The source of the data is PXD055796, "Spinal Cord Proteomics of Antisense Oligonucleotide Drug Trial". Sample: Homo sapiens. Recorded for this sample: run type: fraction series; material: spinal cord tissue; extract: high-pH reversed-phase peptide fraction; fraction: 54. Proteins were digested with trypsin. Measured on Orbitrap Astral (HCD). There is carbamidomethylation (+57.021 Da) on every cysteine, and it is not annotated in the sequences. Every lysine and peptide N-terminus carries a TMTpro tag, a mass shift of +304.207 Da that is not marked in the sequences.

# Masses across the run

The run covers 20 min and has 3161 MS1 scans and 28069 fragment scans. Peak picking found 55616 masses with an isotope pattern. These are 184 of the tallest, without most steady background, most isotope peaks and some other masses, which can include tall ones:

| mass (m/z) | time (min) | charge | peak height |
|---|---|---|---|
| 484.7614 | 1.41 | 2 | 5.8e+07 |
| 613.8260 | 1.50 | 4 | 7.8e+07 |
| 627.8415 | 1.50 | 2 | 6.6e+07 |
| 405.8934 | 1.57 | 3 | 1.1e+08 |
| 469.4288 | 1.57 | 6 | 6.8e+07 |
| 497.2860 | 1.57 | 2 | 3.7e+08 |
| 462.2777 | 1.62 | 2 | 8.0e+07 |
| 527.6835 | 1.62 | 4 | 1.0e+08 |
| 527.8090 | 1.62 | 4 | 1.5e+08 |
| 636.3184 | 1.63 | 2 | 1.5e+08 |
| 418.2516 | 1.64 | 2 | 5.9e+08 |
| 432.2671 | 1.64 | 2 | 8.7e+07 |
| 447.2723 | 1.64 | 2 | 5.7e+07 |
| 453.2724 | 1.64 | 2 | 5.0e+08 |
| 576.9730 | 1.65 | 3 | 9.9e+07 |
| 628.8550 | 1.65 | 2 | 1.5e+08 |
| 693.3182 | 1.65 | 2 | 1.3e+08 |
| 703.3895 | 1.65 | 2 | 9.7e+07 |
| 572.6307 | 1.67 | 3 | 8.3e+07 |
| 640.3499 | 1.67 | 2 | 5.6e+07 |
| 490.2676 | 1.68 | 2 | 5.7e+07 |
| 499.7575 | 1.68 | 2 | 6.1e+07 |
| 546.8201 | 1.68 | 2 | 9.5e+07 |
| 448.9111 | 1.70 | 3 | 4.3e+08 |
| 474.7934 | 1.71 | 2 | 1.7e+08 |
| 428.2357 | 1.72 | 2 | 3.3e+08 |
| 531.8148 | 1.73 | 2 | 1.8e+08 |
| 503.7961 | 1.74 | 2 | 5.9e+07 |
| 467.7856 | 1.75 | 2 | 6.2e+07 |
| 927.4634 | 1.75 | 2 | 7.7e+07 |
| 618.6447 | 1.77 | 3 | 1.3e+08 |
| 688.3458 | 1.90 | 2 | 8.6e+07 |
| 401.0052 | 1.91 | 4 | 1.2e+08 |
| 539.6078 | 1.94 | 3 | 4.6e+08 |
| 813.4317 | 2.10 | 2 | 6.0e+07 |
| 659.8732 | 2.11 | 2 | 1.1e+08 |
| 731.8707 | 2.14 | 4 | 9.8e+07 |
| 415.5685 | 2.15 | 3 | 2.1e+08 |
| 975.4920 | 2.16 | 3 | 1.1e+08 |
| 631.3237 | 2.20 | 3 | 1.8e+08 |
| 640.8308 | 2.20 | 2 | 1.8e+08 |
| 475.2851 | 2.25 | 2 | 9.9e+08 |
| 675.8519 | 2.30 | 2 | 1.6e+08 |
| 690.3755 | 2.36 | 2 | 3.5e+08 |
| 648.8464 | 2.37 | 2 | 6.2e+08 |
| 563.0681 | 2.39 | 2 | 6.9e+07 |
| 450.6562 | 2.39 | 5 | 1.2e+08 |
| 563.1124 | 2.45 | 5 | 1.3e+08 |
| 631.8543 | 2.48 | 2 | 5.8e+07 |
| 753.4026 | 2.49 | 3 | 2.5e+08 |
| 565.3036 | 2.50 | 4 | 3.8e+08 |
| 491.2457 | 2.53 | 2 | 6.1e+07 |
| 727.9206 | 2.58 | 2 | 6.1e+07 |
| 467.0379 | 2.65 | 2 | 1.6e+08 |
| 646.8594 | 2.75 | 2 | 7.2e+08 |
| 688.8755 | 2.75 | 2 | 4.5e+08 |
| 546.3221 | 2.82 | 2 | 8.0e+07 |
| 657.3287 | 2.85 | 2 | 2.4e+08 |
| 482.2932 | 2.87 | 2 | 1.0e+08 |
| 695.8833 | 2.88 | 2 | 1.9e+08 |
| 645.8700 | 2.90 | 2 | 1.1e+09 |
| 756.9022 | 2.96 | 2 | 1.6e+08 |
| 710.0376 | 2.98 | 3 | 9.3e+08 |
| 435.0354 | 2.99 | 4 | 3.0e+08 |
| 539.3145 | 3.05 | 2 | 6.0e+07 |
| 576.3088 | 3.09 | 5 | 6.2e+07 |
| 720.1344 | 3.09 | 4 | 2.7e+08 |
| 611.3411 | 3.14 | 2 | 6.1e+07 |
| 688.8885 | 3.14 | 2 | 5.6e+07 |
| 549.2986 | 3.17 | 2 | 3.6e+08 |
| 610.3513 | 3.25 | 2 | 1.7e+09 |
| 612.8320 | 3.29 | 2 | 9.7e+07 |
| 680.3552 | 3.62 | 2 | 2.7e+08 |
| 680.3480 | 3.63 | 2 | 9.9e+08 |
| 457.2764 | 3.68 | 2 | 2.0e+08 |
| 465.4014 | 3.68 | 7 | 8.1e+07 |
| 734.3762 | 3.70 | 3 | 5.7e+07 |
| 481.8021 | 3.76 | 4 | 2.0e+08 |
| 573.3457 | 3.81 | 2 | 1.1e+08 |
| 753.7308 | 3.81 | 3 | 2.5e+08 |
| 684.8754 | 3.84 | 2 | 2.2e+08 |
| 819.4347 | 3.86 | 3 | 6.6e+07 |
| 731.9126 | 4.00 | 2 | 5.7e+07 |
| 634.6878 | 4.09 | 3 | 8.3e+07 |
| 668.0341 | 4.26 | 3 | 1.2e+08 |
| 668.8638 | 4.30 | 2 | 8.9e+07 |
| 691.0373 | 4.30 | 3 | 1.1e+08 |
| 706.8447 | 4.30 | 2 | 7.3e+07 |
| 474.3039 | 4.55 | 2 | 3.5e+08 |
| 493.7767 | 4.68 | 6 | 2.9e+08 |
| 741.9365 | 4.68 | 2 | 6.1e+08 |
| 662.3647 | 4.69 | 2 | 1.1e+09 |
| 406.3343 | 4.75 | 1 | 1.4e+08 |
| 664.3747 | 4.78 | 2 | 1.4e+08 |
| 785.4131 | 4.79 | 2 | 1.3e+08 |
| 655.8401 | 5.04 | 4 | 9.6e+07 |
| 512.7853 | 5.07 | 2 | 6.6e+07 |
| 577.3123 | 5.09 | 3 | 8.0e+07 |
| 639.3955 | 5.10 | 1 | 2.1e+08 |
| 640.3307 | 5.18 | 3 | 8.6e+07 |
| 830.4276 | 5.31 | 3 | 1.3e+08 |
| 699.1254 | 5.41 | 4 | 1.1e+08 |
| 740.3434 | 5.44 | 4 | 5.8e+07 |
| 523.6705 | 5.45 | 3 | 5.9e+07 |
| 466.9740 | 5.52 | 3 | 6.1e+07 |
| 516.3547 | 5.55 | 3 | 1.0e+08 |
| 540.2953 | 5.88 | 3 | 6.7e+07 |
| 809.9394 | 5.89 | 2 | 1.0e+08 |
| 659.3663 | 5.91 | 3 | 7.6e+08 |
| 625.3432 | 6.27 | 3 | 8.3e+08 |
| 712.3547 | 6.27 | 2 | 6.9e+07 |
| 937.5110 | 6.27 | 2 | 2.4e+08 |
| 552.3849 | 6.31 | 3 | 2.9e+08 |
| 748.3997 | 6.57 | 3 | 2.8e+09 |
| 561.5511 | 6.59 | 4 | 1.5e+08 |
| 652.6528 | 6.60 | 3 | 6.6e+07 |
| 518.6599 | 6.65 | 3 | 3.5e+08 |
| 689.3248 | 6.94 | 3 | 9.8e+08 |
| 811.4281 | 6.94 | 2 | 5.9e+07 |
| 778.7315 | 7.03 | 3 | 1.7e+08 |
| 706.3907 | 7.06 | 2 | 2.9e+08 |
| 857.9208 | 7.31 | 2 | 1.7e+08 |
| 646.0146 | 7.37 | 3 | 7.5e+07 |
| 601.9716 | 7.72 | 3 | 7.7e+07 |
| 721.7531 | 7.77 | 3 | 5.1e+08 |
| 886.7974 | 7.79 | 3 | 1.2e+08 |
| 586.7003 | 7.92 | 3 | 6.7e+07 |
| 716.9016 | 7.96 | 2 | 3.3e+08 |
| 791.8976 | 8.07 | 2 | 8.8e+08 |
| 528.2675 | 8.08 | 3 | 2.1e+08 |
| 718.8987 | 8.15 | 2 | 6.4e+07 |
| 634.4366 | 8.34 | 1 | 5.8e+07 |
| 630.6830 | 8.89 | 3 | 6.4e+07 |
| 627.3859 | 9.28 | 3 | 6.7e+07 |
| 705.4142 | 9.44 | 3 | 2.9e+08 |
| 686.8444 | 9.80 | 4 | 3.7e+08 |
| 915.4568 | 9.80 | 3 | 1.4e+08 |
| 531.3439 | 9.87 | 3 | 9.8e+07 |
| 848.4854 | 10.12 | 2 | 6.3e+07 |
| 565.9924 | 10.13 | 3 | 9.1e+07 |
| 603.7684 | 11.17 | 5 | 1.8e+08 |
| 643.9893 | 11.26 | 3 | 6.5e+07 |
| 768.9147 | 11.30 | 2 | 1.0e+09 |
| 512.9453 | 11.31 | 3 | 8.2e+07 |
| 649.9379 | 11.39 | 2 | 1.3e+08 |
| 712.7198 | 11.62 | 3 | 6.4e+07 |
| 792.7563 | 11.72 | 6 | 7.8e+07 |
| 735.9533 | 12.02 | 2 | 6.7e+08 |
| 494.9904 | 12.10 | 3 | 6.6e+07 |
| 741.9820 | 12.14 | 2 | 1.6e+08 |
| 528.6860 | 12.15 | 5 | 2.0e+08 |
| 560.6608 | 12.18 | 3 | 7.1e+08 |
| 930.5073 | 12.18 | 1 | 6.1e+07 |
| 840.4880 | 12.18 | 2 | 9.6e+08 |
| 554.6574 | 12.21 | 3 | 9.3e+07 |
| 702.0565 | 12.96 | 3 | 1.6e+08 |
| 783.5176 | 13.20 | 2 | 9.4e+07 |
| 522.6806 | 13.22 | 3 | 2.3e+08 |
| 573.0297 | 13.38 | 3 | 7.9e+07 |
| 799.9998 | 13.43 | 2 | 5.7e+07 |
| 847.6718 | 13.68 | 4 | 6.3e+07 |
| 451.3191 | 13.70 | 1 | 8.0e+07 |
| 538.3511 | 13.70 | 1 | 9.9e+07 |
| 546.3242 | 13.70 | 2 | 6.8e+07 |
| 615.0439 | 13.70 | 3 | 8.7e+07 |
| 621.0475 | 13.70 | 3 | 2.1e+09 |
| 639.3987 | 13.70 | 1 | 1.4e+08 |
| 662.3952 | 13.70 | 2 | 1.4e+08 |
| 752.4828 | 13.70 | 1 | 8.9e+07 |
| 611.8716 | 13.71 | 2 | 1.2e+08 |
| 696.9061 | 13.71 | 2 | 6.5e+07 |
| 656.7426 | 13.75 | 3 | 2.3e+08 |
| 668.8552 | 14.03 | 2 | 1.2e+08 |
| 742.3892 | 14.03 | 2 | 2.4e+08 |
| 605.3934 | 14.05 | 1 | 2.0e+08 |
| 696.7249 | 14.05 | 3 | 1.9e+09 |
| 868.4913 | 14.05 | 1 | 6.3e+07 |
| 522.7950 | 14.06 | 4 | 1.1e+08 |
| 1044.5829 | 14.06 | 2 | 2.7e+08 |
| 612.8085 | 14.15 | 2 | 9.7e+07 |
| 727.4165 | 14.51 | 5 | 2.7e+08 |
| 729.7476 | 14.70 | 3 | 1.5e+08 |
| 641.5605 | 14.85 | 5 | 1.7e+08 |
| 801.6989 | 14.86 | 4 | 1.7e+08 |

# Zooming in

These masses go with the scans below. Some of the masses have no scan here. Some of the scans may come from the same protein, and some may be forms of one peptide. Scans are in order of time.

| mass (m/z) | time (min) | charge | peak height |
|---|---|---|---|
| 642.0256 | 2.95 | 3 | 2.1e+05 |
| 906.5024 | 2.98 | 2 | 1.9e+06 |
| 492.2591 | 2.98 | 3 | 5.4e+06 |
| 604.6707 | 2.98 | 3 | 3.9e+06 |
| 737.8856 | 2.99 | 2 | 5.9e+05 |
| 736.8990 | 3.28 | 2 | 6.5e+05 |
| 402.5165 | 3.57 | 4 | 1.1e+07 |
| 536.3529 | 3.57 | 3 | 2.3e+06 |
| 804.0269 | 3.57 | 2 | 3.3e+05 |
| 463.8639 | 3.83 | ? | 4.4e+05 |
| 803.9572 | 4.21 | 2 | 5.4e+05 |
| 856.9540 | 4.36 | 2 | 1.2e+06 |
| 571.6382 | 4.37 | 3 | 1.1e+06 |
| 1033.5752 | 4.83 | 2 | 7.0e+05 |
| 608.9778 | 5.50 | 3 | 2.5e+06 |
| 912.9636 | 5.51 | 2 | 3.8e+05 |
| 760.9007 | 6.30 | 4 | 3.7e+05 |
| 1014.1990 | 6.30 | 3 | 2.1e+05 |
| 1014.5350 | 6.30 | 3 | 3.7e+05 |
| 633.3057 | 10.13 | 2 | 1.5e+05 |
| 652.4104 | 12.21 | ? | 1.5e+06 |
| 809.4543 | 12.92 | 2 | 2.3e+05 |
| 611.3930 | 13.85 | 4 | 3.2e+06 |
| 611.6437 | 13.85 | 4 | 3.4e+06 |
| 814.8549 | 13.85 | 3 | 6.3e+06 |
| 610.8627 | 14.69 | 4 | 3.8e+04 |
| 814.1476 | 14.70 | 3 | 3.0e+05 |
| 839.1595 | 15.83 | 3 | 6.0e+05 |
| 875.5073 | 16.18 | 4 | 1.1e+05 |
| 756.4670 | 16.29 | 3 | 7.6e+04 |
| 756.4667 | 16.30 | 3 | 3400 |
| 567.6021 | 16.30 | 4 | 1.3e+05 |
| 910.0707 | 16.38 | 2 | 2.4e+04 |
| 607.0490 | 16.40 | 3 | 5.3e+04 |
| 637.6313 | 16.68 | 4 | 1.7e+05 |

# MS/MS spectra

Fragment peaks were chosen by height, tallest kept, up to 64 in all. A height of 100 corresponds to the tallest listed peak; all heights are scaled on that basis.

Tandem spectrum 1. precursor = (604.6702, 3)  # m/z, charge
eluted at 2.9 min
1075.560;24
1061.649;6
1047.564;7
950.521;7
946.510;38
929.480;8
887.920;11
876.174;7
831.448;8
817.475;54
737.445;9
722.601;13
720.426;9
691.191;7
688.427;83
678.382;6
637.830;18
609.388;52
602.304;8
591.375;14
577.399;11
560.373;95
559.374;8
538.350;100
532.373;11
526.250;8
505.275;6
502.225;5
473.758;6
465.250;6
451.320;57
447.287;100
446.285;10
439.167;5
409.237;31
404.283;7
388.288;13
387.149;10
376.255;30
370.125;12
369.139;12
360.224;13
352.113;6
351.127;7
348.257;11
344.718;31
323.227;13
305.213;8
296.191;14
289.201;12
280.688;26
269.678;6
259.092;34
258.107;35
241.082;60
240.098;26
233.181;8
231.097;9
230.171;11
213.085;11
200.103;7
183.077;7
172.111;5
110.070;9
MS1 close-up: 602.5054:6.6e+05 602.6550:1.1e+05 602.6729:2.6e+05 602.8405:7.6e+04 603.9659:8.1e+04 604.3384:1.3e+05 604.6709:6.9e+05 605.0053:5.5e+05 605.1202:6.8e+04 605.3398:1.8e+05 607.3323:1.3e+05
Plausible peptides:
1) AALQEEEQASK	secure
Peak identities: 200.103 (QA internal) | 231.097 (EE-CO internal) | 240.098 (QE-H2O internal) | 241.082 (EE-H2O internal) | 258.107 (QE internal) | 259.092 (EE internal) | 269.678 (y2++) | 296.191 (y3-H2O++) | 305.213 (whole tag) | 348.257 (a1) | 360.224 (y4-H2O++) | 369.139 (QEE-H2O internal) | 376.255 (b1) | 387.149 (QEE internal) | 447.287 (b2) | 451.320 (y1) | 532.373 (a3) | 538.350 (y2) | 560.373 (b3) | 591.375 (y3-H2O) | 609.388 (y3) | 688.427 (b4) | 720.426 (y4-NH3) | 737.445 (y4) | 817.475 (b5) | 929.480 (b6-NH3) | 946.510 (b6) | 1047.564 (a7) | 1075.560 (b7)

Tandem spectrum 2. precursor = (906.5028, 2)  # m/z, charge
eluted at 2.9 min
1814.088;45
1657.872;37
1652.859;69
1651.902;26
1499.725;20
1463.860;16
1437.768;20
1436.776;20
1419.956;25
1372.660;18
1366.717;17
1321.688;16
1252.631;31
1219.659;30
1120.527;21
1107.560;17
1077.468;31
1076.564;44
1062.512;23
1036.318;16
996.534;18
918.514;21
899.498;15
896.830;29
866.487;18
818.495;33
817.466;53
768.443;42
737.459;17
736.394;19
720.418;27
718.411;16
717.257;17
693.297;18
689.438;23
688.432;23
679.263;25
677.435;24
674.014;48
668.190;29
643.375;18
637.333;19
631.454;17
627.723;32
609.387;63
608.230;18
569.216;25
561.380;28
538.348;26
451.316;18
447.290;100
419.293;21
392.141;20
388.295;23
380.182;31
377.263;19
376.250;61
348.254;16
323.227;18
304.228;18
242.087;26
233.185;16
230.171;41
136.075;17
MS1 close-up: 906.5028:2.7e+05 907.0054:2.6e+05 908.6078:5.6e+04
The same neutral mass as scan 1, at another charge and at about the same time. The peaks in common include scan 1's b1, b2, b4, b5, y1, y2, y3 and y4.
Plausible peptides:
1) AALQEEEQASK	secure
Peak identities: 348.254 (a1) | 376.250 (b1) | 419.293 (a2) | 447.290 (b2) | 451.316 (y1) | 538.348 (y2) | 609.387 (y3) | 688.432 (b4) | 720.418 (y4-NH3) | 737.459 (y4) | 817.466 (b5) | 866.487 (y5) | 1107.560 (y7-NH3) | 1252.631 (y8) | 1436.776 (y10) | 1437.768 (y10 13C)

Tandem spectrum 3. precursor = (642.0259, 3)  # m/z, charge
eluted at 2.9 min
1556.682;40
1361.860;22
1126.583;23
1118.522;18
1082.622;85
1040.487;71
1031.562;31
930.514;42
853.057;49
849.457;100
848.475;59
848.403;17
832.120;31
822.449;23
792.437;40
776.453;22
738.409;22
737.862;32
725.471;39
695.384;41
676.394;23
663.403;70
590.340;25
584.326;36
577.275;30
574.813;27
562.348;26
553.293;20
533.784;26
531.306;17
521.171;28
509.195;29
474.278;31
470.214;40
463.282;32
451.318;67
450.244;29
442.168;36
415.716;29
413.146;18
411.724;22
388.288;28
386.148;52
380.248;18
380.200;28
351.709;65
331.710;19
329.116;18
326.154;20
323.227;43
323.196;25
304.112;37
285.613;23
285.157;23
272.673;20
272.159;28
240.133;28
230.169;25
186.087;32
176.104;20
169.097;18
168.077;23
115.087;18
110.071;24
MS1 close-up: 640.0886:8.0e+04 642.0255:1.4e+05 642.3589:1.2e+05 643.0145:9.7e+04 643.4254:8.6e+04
Plausible peptides:
1) GTVTGQVQGPEDK	secure
Peak identities: 451.318 (y1) | 463.282 (b2) | 562.348 (b3) | 695.384 (y3) | 792.437 (y4) | 848.475 (b6) | 849.457 (y5) | 930.514 (b7-NH3)

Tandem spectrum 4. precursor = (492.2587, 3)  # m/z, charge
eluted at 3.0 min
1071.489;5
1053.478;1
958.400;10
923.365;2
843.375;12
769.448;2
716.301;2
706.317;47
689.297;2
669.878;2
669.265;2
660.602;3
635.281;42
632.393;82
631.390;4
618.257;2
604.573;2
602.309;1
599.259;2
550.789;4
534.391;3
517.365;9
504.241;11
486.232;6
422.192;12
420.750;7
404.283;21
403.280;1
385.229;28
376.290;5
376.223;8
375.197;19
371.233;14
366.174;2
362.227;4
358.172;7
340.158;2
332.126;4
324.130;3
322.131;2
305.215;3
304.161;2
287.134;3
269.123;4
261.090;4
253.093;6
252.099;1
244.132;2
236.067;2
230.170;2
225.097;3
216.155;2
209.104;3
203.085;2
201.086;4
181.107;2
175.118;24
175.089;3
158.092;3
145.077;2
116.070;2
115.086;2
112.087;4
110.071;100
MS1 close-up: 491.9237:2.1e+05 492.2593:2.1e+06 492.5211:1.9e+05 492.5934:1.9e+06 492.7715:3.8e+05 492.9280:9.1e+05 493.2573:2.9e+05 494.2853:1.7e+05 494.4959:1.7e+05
Plausible peptides:
1) VLDHAMEAER	secure
Peak identities: 110.071 (immonium H) | 112.087 (immonium R-NH3) | 158.092 (y1-NH3) | 175.089 (AM-CO internal) | 175.118 (y1) | 181.107 (HA-CO internal) | 201.086 (EA internal) | 203.085 (AM internal) | 209.104 (HA internal) | 225.097 (DH-CO internal) | 253.093 (DH internal) | 261.090 (ME internal) | 287.134 (y2-NH3) | 304.161 (y2) | 305.215 (whole tag) | 324.130 (DHA internal) | 332.126 (AME internal) | 358.172 (y3-NH3) | 366.174 (LDH internal) | 375.197 (y3) | 376.223 (b4-H2O++) | 376.290 (a1) | 385.229 (b4++) | 404.283 (b1) | 420.750 (b5++) | 422.192 (y7++) | 486.232 (y4-H2O) | 504.241 (y4) | 517.365 (b2) | 550.789 (b7++) | 618.257 (y5-NH3) | 632.393 (b3) | 635.281 (y5) | 689.297 (y6-NH3) | 706.317 (y6) | 769.448 (b4) | 843.375 (y7) | 958.400 (y8) | 1053.478 (y9-H2O) | 1071.489 (y9)

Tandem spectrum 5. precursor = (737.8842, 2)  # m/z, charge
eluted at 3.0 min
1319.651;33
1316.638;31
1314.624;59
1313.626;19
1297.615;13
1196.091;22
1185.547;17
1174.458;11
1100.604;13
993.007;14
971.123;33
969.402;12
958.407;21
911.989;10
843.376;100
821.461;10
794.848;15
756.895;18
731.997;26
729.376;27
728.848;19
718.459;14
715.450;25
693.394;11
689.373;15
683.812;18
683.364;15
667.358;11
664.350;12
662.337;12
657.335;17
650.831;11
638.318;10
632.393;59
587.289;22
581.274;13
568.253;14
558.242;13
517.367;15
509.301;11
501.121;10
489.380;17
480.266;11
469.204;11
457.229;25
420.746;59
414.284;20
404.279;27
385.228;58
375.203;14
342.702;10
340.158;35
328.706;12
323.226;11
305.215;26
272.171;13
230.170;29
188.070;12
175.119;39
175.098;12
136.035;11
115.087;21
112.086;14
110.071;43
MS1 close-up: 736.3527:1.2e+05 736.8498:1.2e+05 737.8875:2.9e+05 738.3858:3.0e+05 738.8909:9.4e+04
The same neutral mass as scan 4, at another charge and at about the same time. Shared peaks include scan 4's b1, b2, b3, b5++, y1, y3, y7 and y8.
Plausible peptides:
1) VLDHAMEAER	secure
Peak identities: 110.071 (immonium H) | 112.086 (immonium R-NH3) | 175.119 (y1) | 305.215 (whole tag) | 375.203 (y3) | 404.279 (b1) | 420.746 (b5++) | 489.380 (a2) | 517.367 (b2) | 632.393 (b3) | 650.831 (b9++) | 729.376 (precursor-NH3++) | 843.376 (y7) | 958.407 (y8)

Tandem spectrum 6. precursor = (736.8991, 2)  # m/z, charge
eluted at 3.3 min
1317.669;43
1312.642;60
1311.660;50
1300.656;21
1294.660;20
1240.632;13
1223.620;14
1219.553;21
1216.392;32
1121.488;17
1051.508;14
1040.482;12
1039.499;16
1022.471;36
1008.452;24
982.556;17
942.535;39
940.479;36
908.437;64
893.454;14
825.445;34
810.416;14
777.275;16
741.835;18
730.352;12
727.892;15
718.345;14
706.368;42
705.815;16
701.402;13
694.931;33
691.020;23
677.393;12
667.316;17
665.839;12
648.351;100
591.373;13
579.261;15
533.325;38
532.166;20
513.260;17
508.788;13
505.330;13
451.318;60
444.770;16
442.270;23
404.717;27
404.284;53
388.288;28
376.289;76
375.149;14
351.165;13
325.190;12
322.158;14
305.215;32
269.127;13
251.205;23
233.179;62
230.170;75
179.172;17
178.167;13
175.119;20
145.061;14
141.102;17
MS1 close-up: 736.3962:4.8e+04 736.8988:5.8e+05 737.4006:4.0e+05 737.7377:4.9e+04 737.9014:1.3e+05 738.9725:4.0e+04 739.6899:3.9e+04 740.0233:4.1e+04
Plausible peptides:
1) VEDMENK	probable
Peak identities: 305.215 (whole tag) | 376.289 (a1) | 404.284 (b1) | 404.717 (y4-NH3++) | 451.318 (y1) | 505.330 (a2) | 533.325 (b2) | 648.351 (b3) | 727.892 (precursor-H2O++) | 825.445 (y4) | 908.437 (b5) | 940.479 (y5) | 1022.471 (b6) | 1051.508 (y6-H2O)

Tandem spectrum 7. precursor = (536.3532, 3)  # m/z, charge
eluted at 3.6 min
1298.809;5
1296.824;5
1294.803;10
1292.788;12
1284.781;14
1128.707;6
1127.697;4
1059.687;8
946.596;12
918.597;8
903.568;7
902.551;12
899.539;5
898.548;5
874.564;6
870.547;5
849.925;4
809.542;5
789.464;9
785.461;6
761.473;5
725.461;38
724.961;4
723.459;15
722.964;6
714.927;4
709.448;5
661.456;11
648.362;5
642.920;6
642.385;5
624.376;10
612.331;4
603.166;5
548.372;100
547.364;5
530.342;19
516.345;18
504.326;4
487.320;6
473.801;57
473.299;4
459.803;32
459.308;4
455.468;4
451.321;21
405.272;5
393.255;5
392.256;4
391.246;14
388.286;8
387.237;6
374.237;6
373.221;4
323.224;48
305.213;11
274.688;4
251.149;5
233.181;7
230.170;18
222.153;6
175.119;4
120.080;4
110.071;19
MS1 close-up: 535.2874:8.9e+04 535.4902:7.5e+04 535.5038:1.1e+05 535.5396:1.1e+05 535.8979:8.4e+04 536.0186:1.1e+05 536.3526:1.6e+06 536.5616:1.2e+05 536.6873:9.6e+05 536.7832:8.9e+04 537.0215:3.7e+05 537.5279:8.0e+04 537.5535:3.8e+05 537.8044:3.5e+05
Plausible peptides:
1) ASLRTLIPK	probable
Peak identities: 274.688 (y2++) | 305.213 (whole tag) | 451.321 (y1) | 473.801 (b6++) | 516.345 (y6++) | 530.342 (b7++) | 548.372 (y2) | 661.456 (y3) | 918.597 (a6) | 946.596 (b6) | 1059.687 (b7)

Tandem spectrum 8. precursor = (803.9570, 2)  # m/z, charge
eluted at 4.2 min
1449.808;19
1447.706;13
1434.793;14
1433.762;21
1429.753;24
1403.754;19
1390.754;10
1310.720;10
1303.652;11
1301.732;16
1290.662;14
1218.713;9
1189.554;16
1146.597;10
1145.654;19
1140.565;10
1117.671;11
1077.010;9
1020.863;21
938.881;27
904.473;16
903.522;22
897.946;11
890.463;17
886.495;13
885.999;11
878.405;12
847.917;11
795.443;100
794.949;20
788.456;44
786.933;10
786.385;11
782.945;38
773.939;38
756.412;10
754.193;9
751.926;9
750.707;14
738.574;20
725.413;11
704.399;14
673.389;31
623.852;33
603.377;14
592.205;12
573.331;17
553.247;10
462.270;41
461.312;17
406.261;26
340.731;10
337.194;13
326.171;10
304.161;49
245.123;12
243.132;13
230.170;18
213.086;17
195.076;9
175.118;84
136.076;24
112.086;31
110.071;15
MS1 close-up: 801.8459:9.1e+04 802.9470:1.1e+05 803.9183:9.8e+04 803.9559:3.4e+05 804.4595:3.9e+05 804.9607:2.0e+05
Plausible peptides:
1) RLEAELETVSR	secure
Peak identities: 112.086 (immonium R-NH3) | 175.118 (y1) | 245.123 (y2-NH3) | 461.312 (b1) | 462.270 (y4) | 573.331 (b7++) | 623.852 (b8++) | 673.389 (b9++) | 704.399 (y6) | 794.949 (precursor-H2O++) | 795.443 (precursor-NH3++) | 886.495 (b5-NH3) | 903.522 (b5) | 904.473 (y8) | 1145.654 (b7) | 1146.597 (y10)

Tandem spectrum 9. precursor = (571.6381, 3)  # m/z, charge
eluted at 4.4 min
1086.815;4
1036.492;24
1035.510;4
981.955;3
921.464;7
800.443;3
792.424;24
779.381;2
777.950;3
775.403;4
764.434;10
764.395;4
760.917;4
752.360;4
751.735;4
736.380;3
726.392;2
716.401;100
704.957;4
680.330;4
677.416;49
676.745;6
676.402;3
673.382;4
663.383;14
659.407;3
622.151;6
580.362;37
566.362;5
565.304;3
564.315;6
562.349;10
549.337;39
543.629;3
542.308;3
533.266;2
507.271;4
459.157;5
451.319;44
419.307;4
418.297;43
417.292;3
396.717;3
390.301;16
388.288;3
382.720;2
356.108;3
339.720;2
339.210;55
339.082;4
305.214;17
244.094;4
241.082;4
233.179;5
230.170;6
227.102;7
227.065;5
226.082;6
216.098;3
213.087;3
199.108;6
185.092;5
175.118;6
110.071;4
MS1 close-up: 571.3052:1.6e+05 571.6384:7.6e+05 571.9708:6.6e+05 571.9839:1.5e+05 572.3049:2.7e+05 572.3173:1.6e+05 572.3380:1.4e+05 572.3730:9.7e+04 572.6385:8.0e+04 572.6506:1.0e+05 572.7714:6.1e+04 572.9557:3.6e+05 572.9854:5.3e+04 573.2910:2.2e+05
Plausible peptides:
1) IMNEEDPEK	secure
Peak identities: 185.092 (DP-CO internal) | 199.108 (PE-CO internal) | 213.087 (DP internal) | 216.098 (NE-CO internal) | 226.082 (NE-H2O internal) | 227.102 (PE internal) | 244.094 (NE internal) | 305.214 (whole tag) | 339.210 (y3++) | 390.301 (a1) | 418.297 (b1) | 451.319 (y1) | 549.337 (b2) | 562.349 (y2-H2O) | 580.362 (y2) | 659.407 (y3-H2O) | 663.383 (b3) | 677.416 (y3) | 775.403 (b4-NH3) | 792.424 (b4) | 921.464 (b5) | 1036.492 (b6)

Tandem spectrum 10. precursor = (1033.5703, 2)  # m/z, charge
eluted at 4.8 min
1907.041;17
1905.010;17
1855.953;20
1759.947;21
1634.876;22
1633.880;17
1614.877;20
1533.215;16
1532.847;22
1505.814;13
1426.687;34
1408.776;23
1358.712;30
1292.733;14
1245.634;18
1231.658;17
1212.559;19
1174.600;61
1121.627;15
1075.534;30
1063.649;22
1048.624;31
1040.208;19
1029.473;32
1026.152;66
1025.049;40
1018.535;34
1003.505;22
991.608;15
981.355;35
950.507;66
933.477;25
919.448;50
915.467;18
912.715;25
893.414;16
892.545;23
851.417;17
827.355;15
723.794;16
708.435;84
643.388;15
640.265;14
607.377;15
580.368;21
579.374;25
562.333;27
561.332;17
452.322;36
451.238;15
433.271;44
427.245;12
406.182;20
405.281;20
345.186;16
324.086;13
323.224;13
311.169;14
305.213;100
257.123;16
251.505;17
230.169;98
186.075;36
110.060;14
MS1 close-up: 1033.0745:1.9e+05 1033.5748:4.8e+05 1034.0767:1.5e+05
Plausible peptides:
1) QNENEVGVAIQEK	secure
Peak identities: 305.213 (whole tag) | 405.281 (a1) | 433.271 (b1) | 580.368 (y2) | 892.545 (y5) | 919.448 (b5) | 991.608 (y6) | 1025.049 (precursor-NH3++) | 1048.624 (y7) | 1075.534 (b7) | 1174.600 (b8) | 1245.634 (b9) | 1358.712 (b10) | 1633.880 (y12) | 1634.876 (y12 13C)

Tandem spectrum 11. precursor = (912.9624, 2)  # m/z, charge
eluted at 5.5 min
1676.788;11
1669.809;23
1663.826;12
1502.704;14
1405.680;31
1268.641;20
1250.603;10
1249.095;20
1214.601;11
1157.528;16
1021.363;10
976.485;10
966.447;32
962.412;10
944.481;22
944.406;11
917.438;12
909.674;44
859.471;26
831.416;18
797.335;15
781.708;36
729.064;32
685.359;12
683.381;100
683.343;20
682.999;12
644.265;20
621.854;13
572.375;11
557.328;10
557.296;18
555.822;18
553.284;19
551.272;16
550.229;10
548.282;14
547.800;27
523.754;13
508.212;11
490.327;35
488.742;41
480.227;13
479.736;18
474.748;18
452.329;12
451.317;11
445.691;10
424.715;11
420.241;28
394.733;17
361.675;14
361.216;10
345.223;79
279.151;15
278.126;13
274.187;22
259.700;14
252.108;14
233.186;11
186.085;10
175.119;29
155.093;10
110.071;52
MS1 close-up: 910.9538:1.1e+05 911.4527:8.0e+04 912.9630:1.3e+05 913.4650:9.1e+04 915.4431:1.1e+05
Plausible peptides:
1) DHQYQFLEDAVR	secure
Peak identities: 110.071 (immonium H) | 175.119 (y1) | 274.187 (y2) | 345.223 (y3) | 420.241 (b1) | 557.296 (b2) | 683.343 (b8++) | 685.359 (b3) | 976.485 (b5) | 1250.603 (y10-H2O) | 1268.641 (y10) | 1405.680 (y11)

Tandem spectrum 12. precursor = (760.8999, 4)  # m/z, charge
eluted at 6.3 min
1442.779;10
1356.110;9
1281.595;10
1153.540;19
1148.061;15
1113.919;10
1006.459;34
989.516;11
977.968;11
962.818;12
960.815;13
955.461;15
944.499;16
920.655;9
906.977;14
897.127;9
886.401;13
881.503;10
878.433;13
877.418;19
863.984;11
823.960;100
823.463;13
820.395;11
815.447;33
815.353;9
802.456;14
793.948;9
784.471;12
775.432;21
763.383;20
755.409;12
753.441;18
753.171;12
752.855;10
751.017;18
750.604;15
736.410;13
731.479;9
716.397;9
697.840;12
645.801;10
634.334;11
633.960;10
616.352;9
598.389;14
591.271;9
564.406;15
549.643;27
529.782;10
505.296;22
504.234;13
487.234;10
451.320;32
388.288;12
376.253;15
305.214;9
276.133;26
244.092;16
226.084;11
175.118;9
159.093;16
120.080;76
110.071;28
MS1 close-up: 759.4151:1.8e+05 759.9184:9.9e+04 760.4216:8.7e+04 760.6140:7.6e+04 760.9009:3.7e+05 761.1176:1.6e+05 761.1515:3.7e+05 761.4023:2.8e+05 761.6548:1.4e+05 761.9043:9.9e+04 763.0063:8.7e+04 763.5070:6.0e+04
Plausible peptides:
1) AEEENEFQIPGRTRPSSDQ(+0.98)LK	probable
Peak identities: 120.080 (immonium F) | 226.084 (EN-H2O internal) | 244.092 (EN internal) | 276.133 (FQ internal) | 305.214 (whole tag) | 376.253 (b1) | 451.320 (y1) | 505.296 (b2) | 549.643 (y12+++) | 564.406 (y2) | 634.334 (b3) | 763.383 (b4) | 775.432 (y11++) | 815.447 (y12-NH3++) | 823.960 (y12++) | 877.418 (b5) | 1006.459 (b6) | 1153.540 (b7) | 1281.595 (b8)

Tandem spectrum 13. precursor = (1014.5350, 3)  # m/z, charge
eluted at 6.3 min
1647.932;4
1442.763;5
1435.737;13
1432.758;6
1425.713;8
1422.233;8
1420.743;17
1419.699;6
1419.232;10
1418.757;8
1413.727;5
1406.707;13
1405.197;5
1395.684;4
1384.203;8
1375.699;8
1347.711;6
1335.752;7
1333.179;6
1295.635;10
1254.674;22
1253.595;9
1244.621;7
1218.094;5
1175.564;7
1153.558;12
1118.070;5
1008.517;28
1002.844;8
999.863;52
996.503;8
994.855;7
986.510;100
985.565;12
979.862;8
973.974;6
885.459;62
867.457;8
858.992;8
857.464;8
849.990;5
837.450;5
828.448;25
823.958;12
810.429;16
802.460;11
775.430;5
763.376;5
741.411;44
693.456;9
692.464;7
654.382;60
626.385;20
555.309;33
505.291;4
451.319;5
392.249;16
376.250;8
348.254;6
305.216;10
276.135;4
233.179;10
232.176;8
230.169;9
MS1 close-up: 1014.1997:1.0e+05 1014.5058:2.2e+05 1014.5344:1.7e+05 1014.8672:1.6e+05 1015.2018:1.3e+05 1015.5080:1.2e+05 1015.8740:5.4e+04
Plausible peptides:
1) AEEENEFQIPGRTRPSSDQ(+0.98)LK selected as M+1	uncertain
2) AEEEN(+0.98)EFQIPGRTRPSSDQLK selected as M+1	outside chance
Peak identities for the first candidate: 305.216 (whole tag) | 348.254 (a1) | 376.250 (b1) | 451.319 (y1) | 505.291 (b2) | 763.376 (b4) | 775.430 (y11++) | 823.958 (y12++) | 1008.517 (precursor-NH3+++) | 1295.635 (b20++) | 1333.179 (y20++)

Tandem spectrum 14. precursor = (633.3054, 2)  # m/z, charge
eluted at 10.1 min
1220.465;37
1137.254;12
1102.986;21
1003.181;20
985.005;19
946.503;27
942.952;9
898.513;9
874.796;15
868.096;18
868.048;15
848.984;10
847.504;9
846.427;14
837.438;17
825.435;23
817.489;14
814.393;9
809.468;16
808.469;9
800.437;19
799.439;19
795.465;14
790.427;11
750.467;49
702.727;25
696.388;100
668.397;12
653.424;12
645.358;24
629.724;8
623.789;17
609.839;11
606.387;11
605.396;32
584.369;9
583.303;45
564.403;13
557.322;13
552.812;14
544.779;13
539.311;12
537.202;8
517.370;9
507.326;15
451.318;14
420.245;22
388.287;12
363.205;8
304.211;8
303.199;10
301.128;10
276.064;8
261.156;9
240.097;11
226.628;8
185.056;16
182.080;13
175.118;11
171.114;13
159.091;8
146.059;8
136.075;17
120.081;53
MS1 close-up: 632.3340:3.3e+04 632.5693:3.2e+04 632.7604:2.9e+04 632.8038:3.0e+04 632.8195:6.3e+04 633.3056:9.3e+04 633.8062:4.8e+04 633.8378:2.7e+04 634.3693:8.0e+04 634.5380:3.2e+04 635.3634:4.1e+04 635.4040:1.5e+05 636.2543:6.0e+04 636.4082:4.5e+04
Plausible peptides:
1) DYLLCDY	probable
Peak identities: 136.075 (immonium Y) | 182.080 (y1) | 420.245 (b1) | 583.303 (b2) | 668.397 (a3) | 696.388 (b3) | 809.468 (b4)

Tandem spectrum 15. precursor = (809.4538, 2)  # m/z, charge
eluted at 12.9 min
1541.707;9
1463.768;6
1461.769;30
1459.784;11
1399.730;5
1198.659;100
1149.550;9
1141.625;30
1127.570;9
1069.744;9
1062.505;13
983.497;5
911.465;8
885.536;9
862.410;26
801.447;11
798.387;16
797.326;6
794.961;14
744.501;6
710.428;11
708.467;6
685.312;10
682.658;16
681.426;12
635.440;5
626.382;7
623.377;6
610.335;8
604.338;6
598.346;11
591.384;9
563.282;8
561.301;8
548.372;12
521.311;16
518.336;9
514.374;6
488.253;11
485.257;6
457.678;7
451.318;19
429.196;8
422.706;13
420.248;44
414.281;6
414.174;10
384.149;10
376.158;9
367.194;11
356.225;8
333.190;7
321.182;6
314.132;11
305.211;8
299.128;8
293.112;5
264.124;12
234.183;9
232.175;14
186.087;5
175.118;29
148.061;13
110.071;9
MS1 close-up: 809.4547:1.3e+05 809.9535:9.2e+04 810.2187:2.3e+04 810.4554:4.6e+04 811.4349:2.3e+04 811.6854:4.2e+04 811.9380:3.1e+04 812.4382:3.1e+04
Plausible peptides:
1) DPSEEIEILLR	favoured
Peak identities: 175.118 (y1) | 305.211 (whole tag) | 314.132 (PSE internal) | 420.248 (b1) | 485.257 (EIEI internal) | 514.374 (y4) | 604.338 (b3) | 626.382 (y5-NH3) | 862.410 (b5) | 885.536 (y7) | 1198.659 (y10)

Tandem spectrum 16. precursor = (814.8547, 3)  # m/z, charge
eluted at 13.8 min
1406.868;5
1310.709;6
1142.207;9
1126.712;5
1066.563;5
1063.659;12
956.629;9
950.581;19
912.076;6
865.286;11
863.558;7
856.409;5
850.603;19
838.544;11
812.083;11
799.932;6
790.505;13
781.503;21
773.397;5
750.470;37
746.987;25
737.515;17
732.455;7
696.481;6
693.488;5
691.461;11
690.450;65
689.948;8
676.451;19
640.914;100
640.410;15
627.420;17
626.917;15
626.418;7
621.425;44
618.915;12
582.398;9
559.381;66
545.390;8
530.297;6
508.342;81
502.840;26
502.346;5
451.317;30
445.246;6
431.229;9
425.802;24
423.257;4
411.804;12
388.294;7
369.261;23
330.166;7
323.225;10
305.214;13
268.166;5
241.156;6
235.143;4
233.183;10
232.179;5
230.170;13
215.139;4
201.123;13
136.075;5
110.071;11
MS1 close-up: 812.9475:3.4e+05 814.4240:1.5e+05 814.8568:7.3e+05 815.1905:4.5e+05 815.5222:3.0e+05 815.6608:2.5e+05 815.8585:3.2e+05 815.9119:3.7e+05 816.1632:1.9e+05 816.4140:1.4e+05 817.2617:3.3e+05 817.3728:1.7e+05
Plausible peptides:
1) KIPGIYVLSLEIGK	secure
Peak identities: 136.075 (immonium Y) | 201.123 (LS internal) | 268.166 (IPG internal) | 305.214 (whole tag) | 330.166 (SLE internal) | 369.261 (b1++) | 425.802 (b2++) | 431.229 (PGIY internal) | 451.317 (y1) | 502.840 (b4++) | 508.342 (y2) | 530.297 (PGIYV internal) | 559.381 (b5++) | 621.425 (y3) | 640.914 (b6++) | 690.450 (b7++) | 732.455 (y4-H2O) | 737.515 (b1) | 746.987 (b8++) | 750.470 (y4) | 781.503 (b9-H2O++) | 790.505 (b9++) | 838.544 (b10-NH3++) | 850.603 (b2) | 863.558 (y5) | 950.581 (y6) | 1063.659 (y7)

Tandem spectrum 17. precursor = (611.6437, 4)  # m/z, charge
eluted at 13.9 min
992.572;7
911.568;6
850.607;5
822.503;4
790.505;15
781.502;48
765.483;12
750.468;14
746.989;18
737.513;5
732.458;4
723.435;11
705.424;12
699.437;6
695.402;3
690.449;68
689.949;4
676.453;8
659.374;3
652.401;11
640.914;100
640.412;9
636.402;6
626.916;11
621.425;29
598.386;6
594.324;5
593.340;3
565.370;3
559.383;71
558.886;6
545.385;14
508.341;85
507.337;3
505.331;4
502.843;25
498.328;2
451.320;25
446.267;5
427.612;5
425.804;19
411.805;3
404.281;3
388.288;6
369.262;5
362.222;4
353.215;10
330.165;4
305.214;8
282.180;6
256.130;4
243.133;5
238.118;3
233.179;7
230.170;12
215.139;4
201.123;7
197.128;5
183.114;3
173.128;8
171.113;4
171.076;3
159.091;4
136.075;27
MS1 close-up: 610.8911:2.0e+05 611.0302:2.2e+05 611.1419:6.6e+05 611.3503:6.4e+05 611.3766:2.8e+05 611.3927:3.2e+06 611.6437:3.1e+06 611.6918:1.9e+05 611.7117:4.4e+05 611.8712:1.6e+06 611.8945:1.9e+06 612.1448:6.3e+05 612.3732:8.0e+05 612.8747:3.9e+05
Plausible peptides:
1) KIPGIYVLSLEIGK selected as M+1	secure
Peak identities: 136.075 (immonium Y) | 171.113 (GI internal) | 173.128 (LS-CO internal) | 183.114 (LS-H2O internal) | 201.123 (LS internal) | 215.139 (LE-CO internal) | 243.133 (LE internal) | 305.214 (whole tag) | 330.165 (SLE internal) | 369.262 (b1++) | 425.804 (b2++) | 451.320 (y1) | 502.843 (b4++) | 508.341 (y2) | 559.383 (b5++) | 621.425 (y3) | 640.914 (b6++) | 690.449 (b7++) | 732.458 (y4-H2O) | 737.513 (b1) | 746.989 (b8++) | 750.468 (y4) | 781.502 (b9-H2O++) | 790.505 (b9++) | 850.607 (b2) | 911.568 (b11++)

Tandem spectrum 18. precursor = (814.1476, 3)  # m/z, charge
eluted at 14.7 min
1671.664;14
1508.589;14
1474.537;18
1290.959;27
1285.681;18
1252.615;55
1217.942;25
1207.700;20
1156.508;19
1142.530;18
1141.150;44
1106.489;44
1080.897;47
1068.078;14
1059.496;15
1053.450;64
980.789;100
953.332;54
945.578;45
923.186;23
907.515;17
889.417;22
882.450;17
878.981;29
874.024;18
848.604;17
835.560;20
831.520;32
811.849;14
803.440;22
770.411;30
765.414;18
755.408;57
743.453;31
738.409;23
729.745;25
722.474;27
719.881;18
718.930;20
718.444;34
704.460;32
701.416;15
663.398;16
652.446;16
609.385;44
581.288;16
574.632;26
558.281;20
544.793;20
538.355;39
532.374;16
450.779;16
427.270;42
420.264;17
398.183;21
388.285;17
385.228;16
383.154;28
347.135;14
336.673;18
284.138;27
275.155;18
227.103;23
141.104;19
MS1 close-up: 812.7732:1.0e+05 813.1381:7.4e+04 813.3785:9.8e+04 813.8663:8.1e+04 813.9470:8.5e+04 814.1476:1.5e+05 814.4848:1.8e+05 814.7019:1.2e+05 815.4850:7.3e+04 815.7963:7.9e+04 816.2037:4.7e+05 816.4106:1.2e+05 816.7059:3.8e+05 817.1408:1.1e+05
Plausible peptides:
1) TLAQLNPESSLFIIASK	probable
Peak identities: 538.355 (y2) | 609.385 (y3) | 701.416 (b4-NH3) | 704.460 (y4-H2O) | 718.444 (b4) | 722.474 (y4) | 831.520 (b5) | 835.560 (y5) | 945.578 (b6)

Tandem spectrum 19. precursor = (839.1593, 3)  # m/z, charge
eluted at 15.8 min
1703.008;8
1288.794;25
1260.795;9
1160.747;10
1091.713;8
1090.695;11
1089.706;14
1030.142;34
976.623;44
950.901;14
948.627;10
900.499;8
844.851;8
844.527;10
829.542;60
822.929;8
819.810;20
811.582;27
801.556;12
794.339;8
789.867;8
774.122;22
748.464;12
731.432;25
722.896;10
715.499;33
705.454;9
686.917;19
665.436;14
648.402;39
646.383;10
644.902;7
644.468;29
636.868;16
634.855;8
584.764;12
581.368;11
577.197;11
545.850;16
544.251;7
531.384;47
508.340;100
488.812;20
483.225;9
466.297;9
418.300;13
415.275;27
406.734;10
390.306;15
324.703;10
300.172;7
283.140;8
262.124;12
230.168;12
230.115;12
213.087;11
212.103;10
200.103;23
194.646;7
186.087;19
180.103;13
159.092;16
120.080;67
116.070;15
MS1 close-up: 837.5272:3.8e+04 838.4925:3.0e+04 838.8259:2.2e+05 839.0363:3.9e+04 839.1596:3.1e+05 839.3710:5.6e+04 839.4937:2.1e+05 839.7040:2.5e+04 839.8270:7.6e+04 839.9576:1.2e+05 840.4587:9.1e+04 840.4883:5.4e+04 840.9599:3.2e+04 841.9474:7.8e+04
Plausible peptides:
1) ILLANFLAQ(+0.98)TEALM(+15.99)RGK selected as M+1	uncertain
2) ILLANFLAQTEALM(+15.99)RGK selected as M+2	outside chance
A deamidated peptide is hard to tell from a heavier isotope of the unmodified one.
Peak identities for the first candidate: 120.080 (immonium F) | 390.306 (a1) | 418.300 (b1) | 508.340 (y2) | 531.384 (b2) | 644.468 (b3) | 715.499 (b4) | 801.556 (a5) | 829.542 (b5) | 900.499 (y13++) | 948.627 (a6) | 976.623 (b6) | 1089.706 (b7) | 1160.747 (b8)

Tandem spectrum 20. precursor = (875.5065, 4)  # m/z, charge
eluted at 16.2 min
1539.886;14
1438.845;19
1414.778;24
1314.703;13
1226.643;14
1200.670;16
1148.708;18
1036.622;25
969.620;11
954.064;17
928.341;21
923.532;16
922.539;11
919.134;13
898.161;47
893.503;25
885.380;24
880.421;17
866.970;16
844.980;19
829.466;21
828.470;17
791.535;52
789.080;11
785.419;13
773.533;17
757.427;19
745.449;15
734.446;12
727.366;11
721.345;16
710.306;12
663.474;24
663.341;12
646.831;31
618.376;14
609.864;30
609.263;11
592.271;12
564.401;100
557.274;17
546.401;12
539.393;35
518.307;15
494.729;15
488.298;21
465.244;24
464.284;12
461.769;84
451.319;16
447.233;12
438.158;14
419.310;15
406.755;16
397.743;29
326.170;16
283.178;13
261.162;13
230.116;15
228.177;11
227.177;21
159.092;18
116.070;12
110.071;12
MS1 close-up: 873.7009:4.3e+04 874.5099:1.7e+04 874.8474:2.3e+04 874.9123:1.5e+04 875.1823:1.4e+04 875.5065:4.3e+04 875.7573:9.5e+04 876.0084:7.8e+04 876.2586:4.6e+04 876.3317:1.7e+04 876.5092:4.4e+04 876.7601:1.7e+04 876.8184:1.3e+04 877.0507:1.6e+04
Plausible peptides:
1) TFQLQLLSPSSSIVPAFNTGTITQVIK	uncertain
Peak identities: 451.319 (y1) | 564.401 (y2) | 663.474 (y3) | 791.535 (y4) | 922.539 (b5) | 1148.708 (b7)

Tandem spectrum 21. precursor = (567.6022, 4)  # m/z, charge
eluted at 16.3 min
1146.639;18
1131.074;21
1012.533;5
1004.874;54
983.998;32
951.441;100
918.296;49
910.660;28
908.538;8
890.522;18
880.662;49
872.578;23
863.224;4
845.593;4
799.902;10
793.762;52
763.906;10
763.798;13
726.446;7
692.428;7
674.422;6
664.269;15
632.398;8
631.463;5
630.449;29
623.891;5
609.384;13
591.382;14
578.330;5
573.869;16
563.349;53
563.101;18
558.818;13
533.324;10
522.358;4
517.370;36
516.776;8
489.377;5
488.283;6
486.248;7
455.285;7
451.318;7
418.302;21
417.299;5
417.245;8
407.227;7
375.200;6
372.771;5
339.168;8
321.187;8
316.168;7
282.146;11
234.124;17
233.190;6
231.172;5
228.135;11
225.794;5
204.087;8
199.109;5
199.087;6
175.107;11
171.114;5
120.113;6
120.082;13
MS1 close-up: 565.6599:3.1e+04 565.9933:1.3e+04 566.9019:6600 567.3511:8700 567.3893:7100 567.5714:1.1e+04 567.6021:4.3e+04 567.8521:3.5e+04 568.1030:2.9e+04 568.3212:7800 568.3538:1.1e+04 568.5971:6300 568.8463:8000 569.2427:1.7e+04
Plausible peptides:
1) LVLLELNFLPTTGTK	secure
Peak identities: 120.082 (immonium F) | 375.200 (LNF internal) | 418.302 (b1) | 451.318 (y1) | 455.285 (VLLE internal) | 489.377 (a2) | 517.370 (b2) | 563.101 (precursor-H2O++++) | 563.349 (precursor-NH3++++) | 591.382 (y3-H2O) | 609.384 (y3) | 630.449 (b3) | 692.428 (y4-H2O) | 872.578 (b5) | 890.522 (y6-H2O) | 908.538 (y6)

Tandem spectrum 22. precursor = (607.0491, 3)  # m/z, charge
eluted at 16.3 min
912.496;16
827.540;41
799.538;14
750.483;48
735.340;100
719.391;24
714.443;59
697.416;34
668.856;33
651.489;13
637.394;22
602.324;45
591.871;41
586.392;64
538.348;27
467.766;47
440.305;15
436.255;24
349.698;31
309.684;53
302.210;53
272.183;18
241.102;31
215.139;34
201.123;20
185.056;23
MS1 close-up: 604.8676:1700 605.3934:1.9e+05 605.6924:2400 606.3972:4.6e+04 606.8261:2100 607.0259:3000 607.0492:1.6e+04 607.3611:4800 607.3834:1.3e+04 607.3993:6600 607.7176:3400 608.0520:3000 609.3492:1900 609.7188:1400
Plausible peptides:
1) PIAQLLELWK	secure
Peak identities: 586.392 (b3) | 637.394 (y2) | 697.416 (b4-NH3) | 714.443 (b4) | 750.483 (y3) | 799.538 (a5) | 827.540 (b5)

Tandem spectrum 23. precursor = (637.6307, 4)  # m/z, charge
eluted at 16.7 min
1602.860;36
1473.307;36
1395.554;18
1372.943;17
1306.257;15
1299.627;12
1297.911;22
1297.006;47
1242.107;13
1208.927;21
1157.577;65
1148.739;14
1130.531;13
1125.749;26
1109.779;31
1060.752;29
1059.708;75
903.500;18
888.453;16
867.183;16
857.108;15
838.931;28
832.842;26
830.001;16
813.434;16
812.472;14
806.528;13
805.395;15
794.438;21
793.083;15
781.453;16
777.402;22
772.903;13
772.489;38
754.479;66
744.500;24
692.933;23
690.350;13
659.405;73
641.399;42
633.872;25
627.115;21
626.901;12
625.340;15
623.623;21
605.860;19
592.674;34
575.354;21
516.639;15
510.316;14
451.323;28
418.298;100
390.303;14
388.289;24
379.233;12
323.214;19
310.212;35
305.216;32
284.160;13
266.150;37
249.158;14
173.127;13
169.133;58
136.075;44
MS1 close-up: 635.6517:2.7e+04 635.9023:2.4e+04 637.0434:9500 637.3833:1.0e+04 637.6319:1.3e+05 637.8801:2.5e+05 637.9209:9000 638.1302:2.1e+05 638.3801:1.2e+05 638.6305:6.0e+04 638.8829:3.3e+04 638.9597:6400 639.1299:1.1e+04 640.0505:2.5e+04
Plausible peptides: unidentified

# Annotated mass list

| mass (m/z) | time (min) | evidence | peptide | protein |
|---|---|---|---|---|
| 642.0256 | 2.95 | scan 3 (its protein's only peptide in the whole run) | GTVTGQVQGPEDK | ACYP2 (rests on one peptide) |
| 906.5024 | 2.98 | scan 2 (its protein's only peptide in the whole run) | AALQEEEQASK | KIF2A (rests on one peptide) |
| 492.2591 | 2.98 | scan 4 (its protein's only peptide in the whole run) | VLDHAMEAER | SPTBN2 (rests on one peptide) |
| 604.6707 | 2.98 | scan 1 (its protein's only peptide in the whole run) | AALQEEEQASK | KIF2A (rests on one peptide) |
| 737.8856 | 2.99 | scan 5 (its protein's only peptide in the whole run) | VLDHAMEAER | SPTBN2 (rests on one peptide) |
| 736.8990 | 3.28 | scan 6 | VEDMENK | CAPZB |
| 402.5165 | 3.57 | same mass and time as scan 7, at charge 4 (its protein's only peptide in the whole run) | ASLRTLIPK | MCTP1 (rests on one peptide) |
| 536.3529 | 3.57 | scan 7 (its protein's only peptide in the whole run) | ASLRTLIPK | MCTP1 (rests on one peptide) |
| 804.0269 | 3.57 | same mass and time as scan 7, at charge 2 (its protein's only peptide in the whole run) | ASLRTLIPK | MCTP1 (rests on one peptide) |
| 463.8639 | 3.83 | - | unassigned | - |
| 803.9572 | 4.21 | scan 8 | RLEAELETVSR | CLIP2 |
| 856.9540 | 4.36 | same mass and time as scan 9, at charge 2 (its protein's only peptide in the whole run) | IMNEEDPEK | CCDC47 (rests on one peptide) |
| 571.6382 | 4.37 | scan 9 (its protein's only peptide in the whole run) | IMNEEDPEK | CCDC47 (rests on one peptide) |
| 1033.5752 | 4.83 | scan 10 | QNENEVGVAIQEK | AKR1B1 |
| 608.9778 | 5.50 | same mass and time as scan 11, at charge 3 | DHQYQFLEDAVR | TRIM28 |
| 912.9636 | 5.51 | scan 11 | DHQYQFLEDAVR | TRIM28 |
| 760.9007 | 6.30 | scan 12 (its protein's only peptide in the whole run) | AEEENEFQIPGRTRPSSDQ(+0.98)LK | SPART (rests on one peptide) |
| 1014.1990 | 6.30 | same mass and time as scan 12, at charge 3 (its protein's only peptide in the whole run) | AEEENEFQIPGRTRPSSDQ(+0.98)LK | SPART (rests on one peptide) |
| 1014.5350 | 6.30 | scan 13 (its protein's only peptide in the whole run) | AEEENEFQIPGRTRPSSDQ(+0.98)LK selected as M+1 (only a guess) | SPART, if the peptide is right (rests on one peptide) |
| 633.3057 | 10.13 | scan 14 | DYLLCDY | CAPZB |
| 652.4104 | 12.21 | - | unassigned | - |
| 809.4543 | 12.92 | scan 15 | DPSEEIEILLR (uncertain) | RPS6KA2 (or a close relative), if the peptide is right |
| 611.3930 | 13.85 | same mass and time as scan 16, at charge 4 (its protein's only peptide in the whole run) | KIPGIYVLSLEIGK | PPT1 (rests on one peptide) |
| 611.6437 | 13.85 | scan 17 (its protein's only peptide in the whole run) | KIPGIYVLSLEIGK selected as M+1 | PPT1 (rests on one peptide) |
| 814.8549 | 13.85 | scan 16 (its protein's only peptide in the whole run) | KIPGIYVLSLEIGK | PPT1 (rests on one peptide) |
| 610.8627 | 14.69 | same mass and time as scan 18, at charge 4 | TLAQLNPESSLFIIASK | GPI |
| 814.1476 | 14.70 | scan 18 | TLAQLNPESSLFIIASK | GPI |
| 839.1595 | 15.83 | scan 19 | ILLANFLAQ(+0.98)TEALM(+15.99)RGK selected as M+1 (uncertain) | GPI |
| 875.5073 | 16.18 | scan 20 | TFQLQLLSPSSSIVPAFNTGTITQVIK (uncertain) | AP1G1, if the peptide is right |
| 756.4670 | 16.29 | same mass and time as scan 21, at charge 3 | LVLLELNFLPTTGTK | PSMD8 |
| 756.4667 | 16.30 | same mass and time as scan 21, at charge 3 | LVLLELNFLPTTGTK | PSMD8 |
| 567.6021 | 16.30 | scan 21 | LVLLELNFLPTTGTK | PSMD8 |
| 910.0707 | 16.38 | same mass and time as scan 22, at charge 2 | PIAQLLELWK | RPS6KA2 (or a close relative) |
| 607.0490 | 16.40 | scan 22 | PIAQLLELWK | RPS6KA2 (or a close relative) |
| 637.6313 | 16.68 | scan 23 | unassigned | - |

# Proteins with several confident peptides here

- Scans 6 and 14: 2 peptides of F-actin-capping protein subunit beta (CAPZB, P47756). These scans cover residues 58-64 and 217-223 of its 272 residues.
- Scans 18 and 19: 2 peptides of Glucose-6-phosphate isomerase (GPI, P06744). These scans cover residues 195-211 and 424-440 of its 558 residues.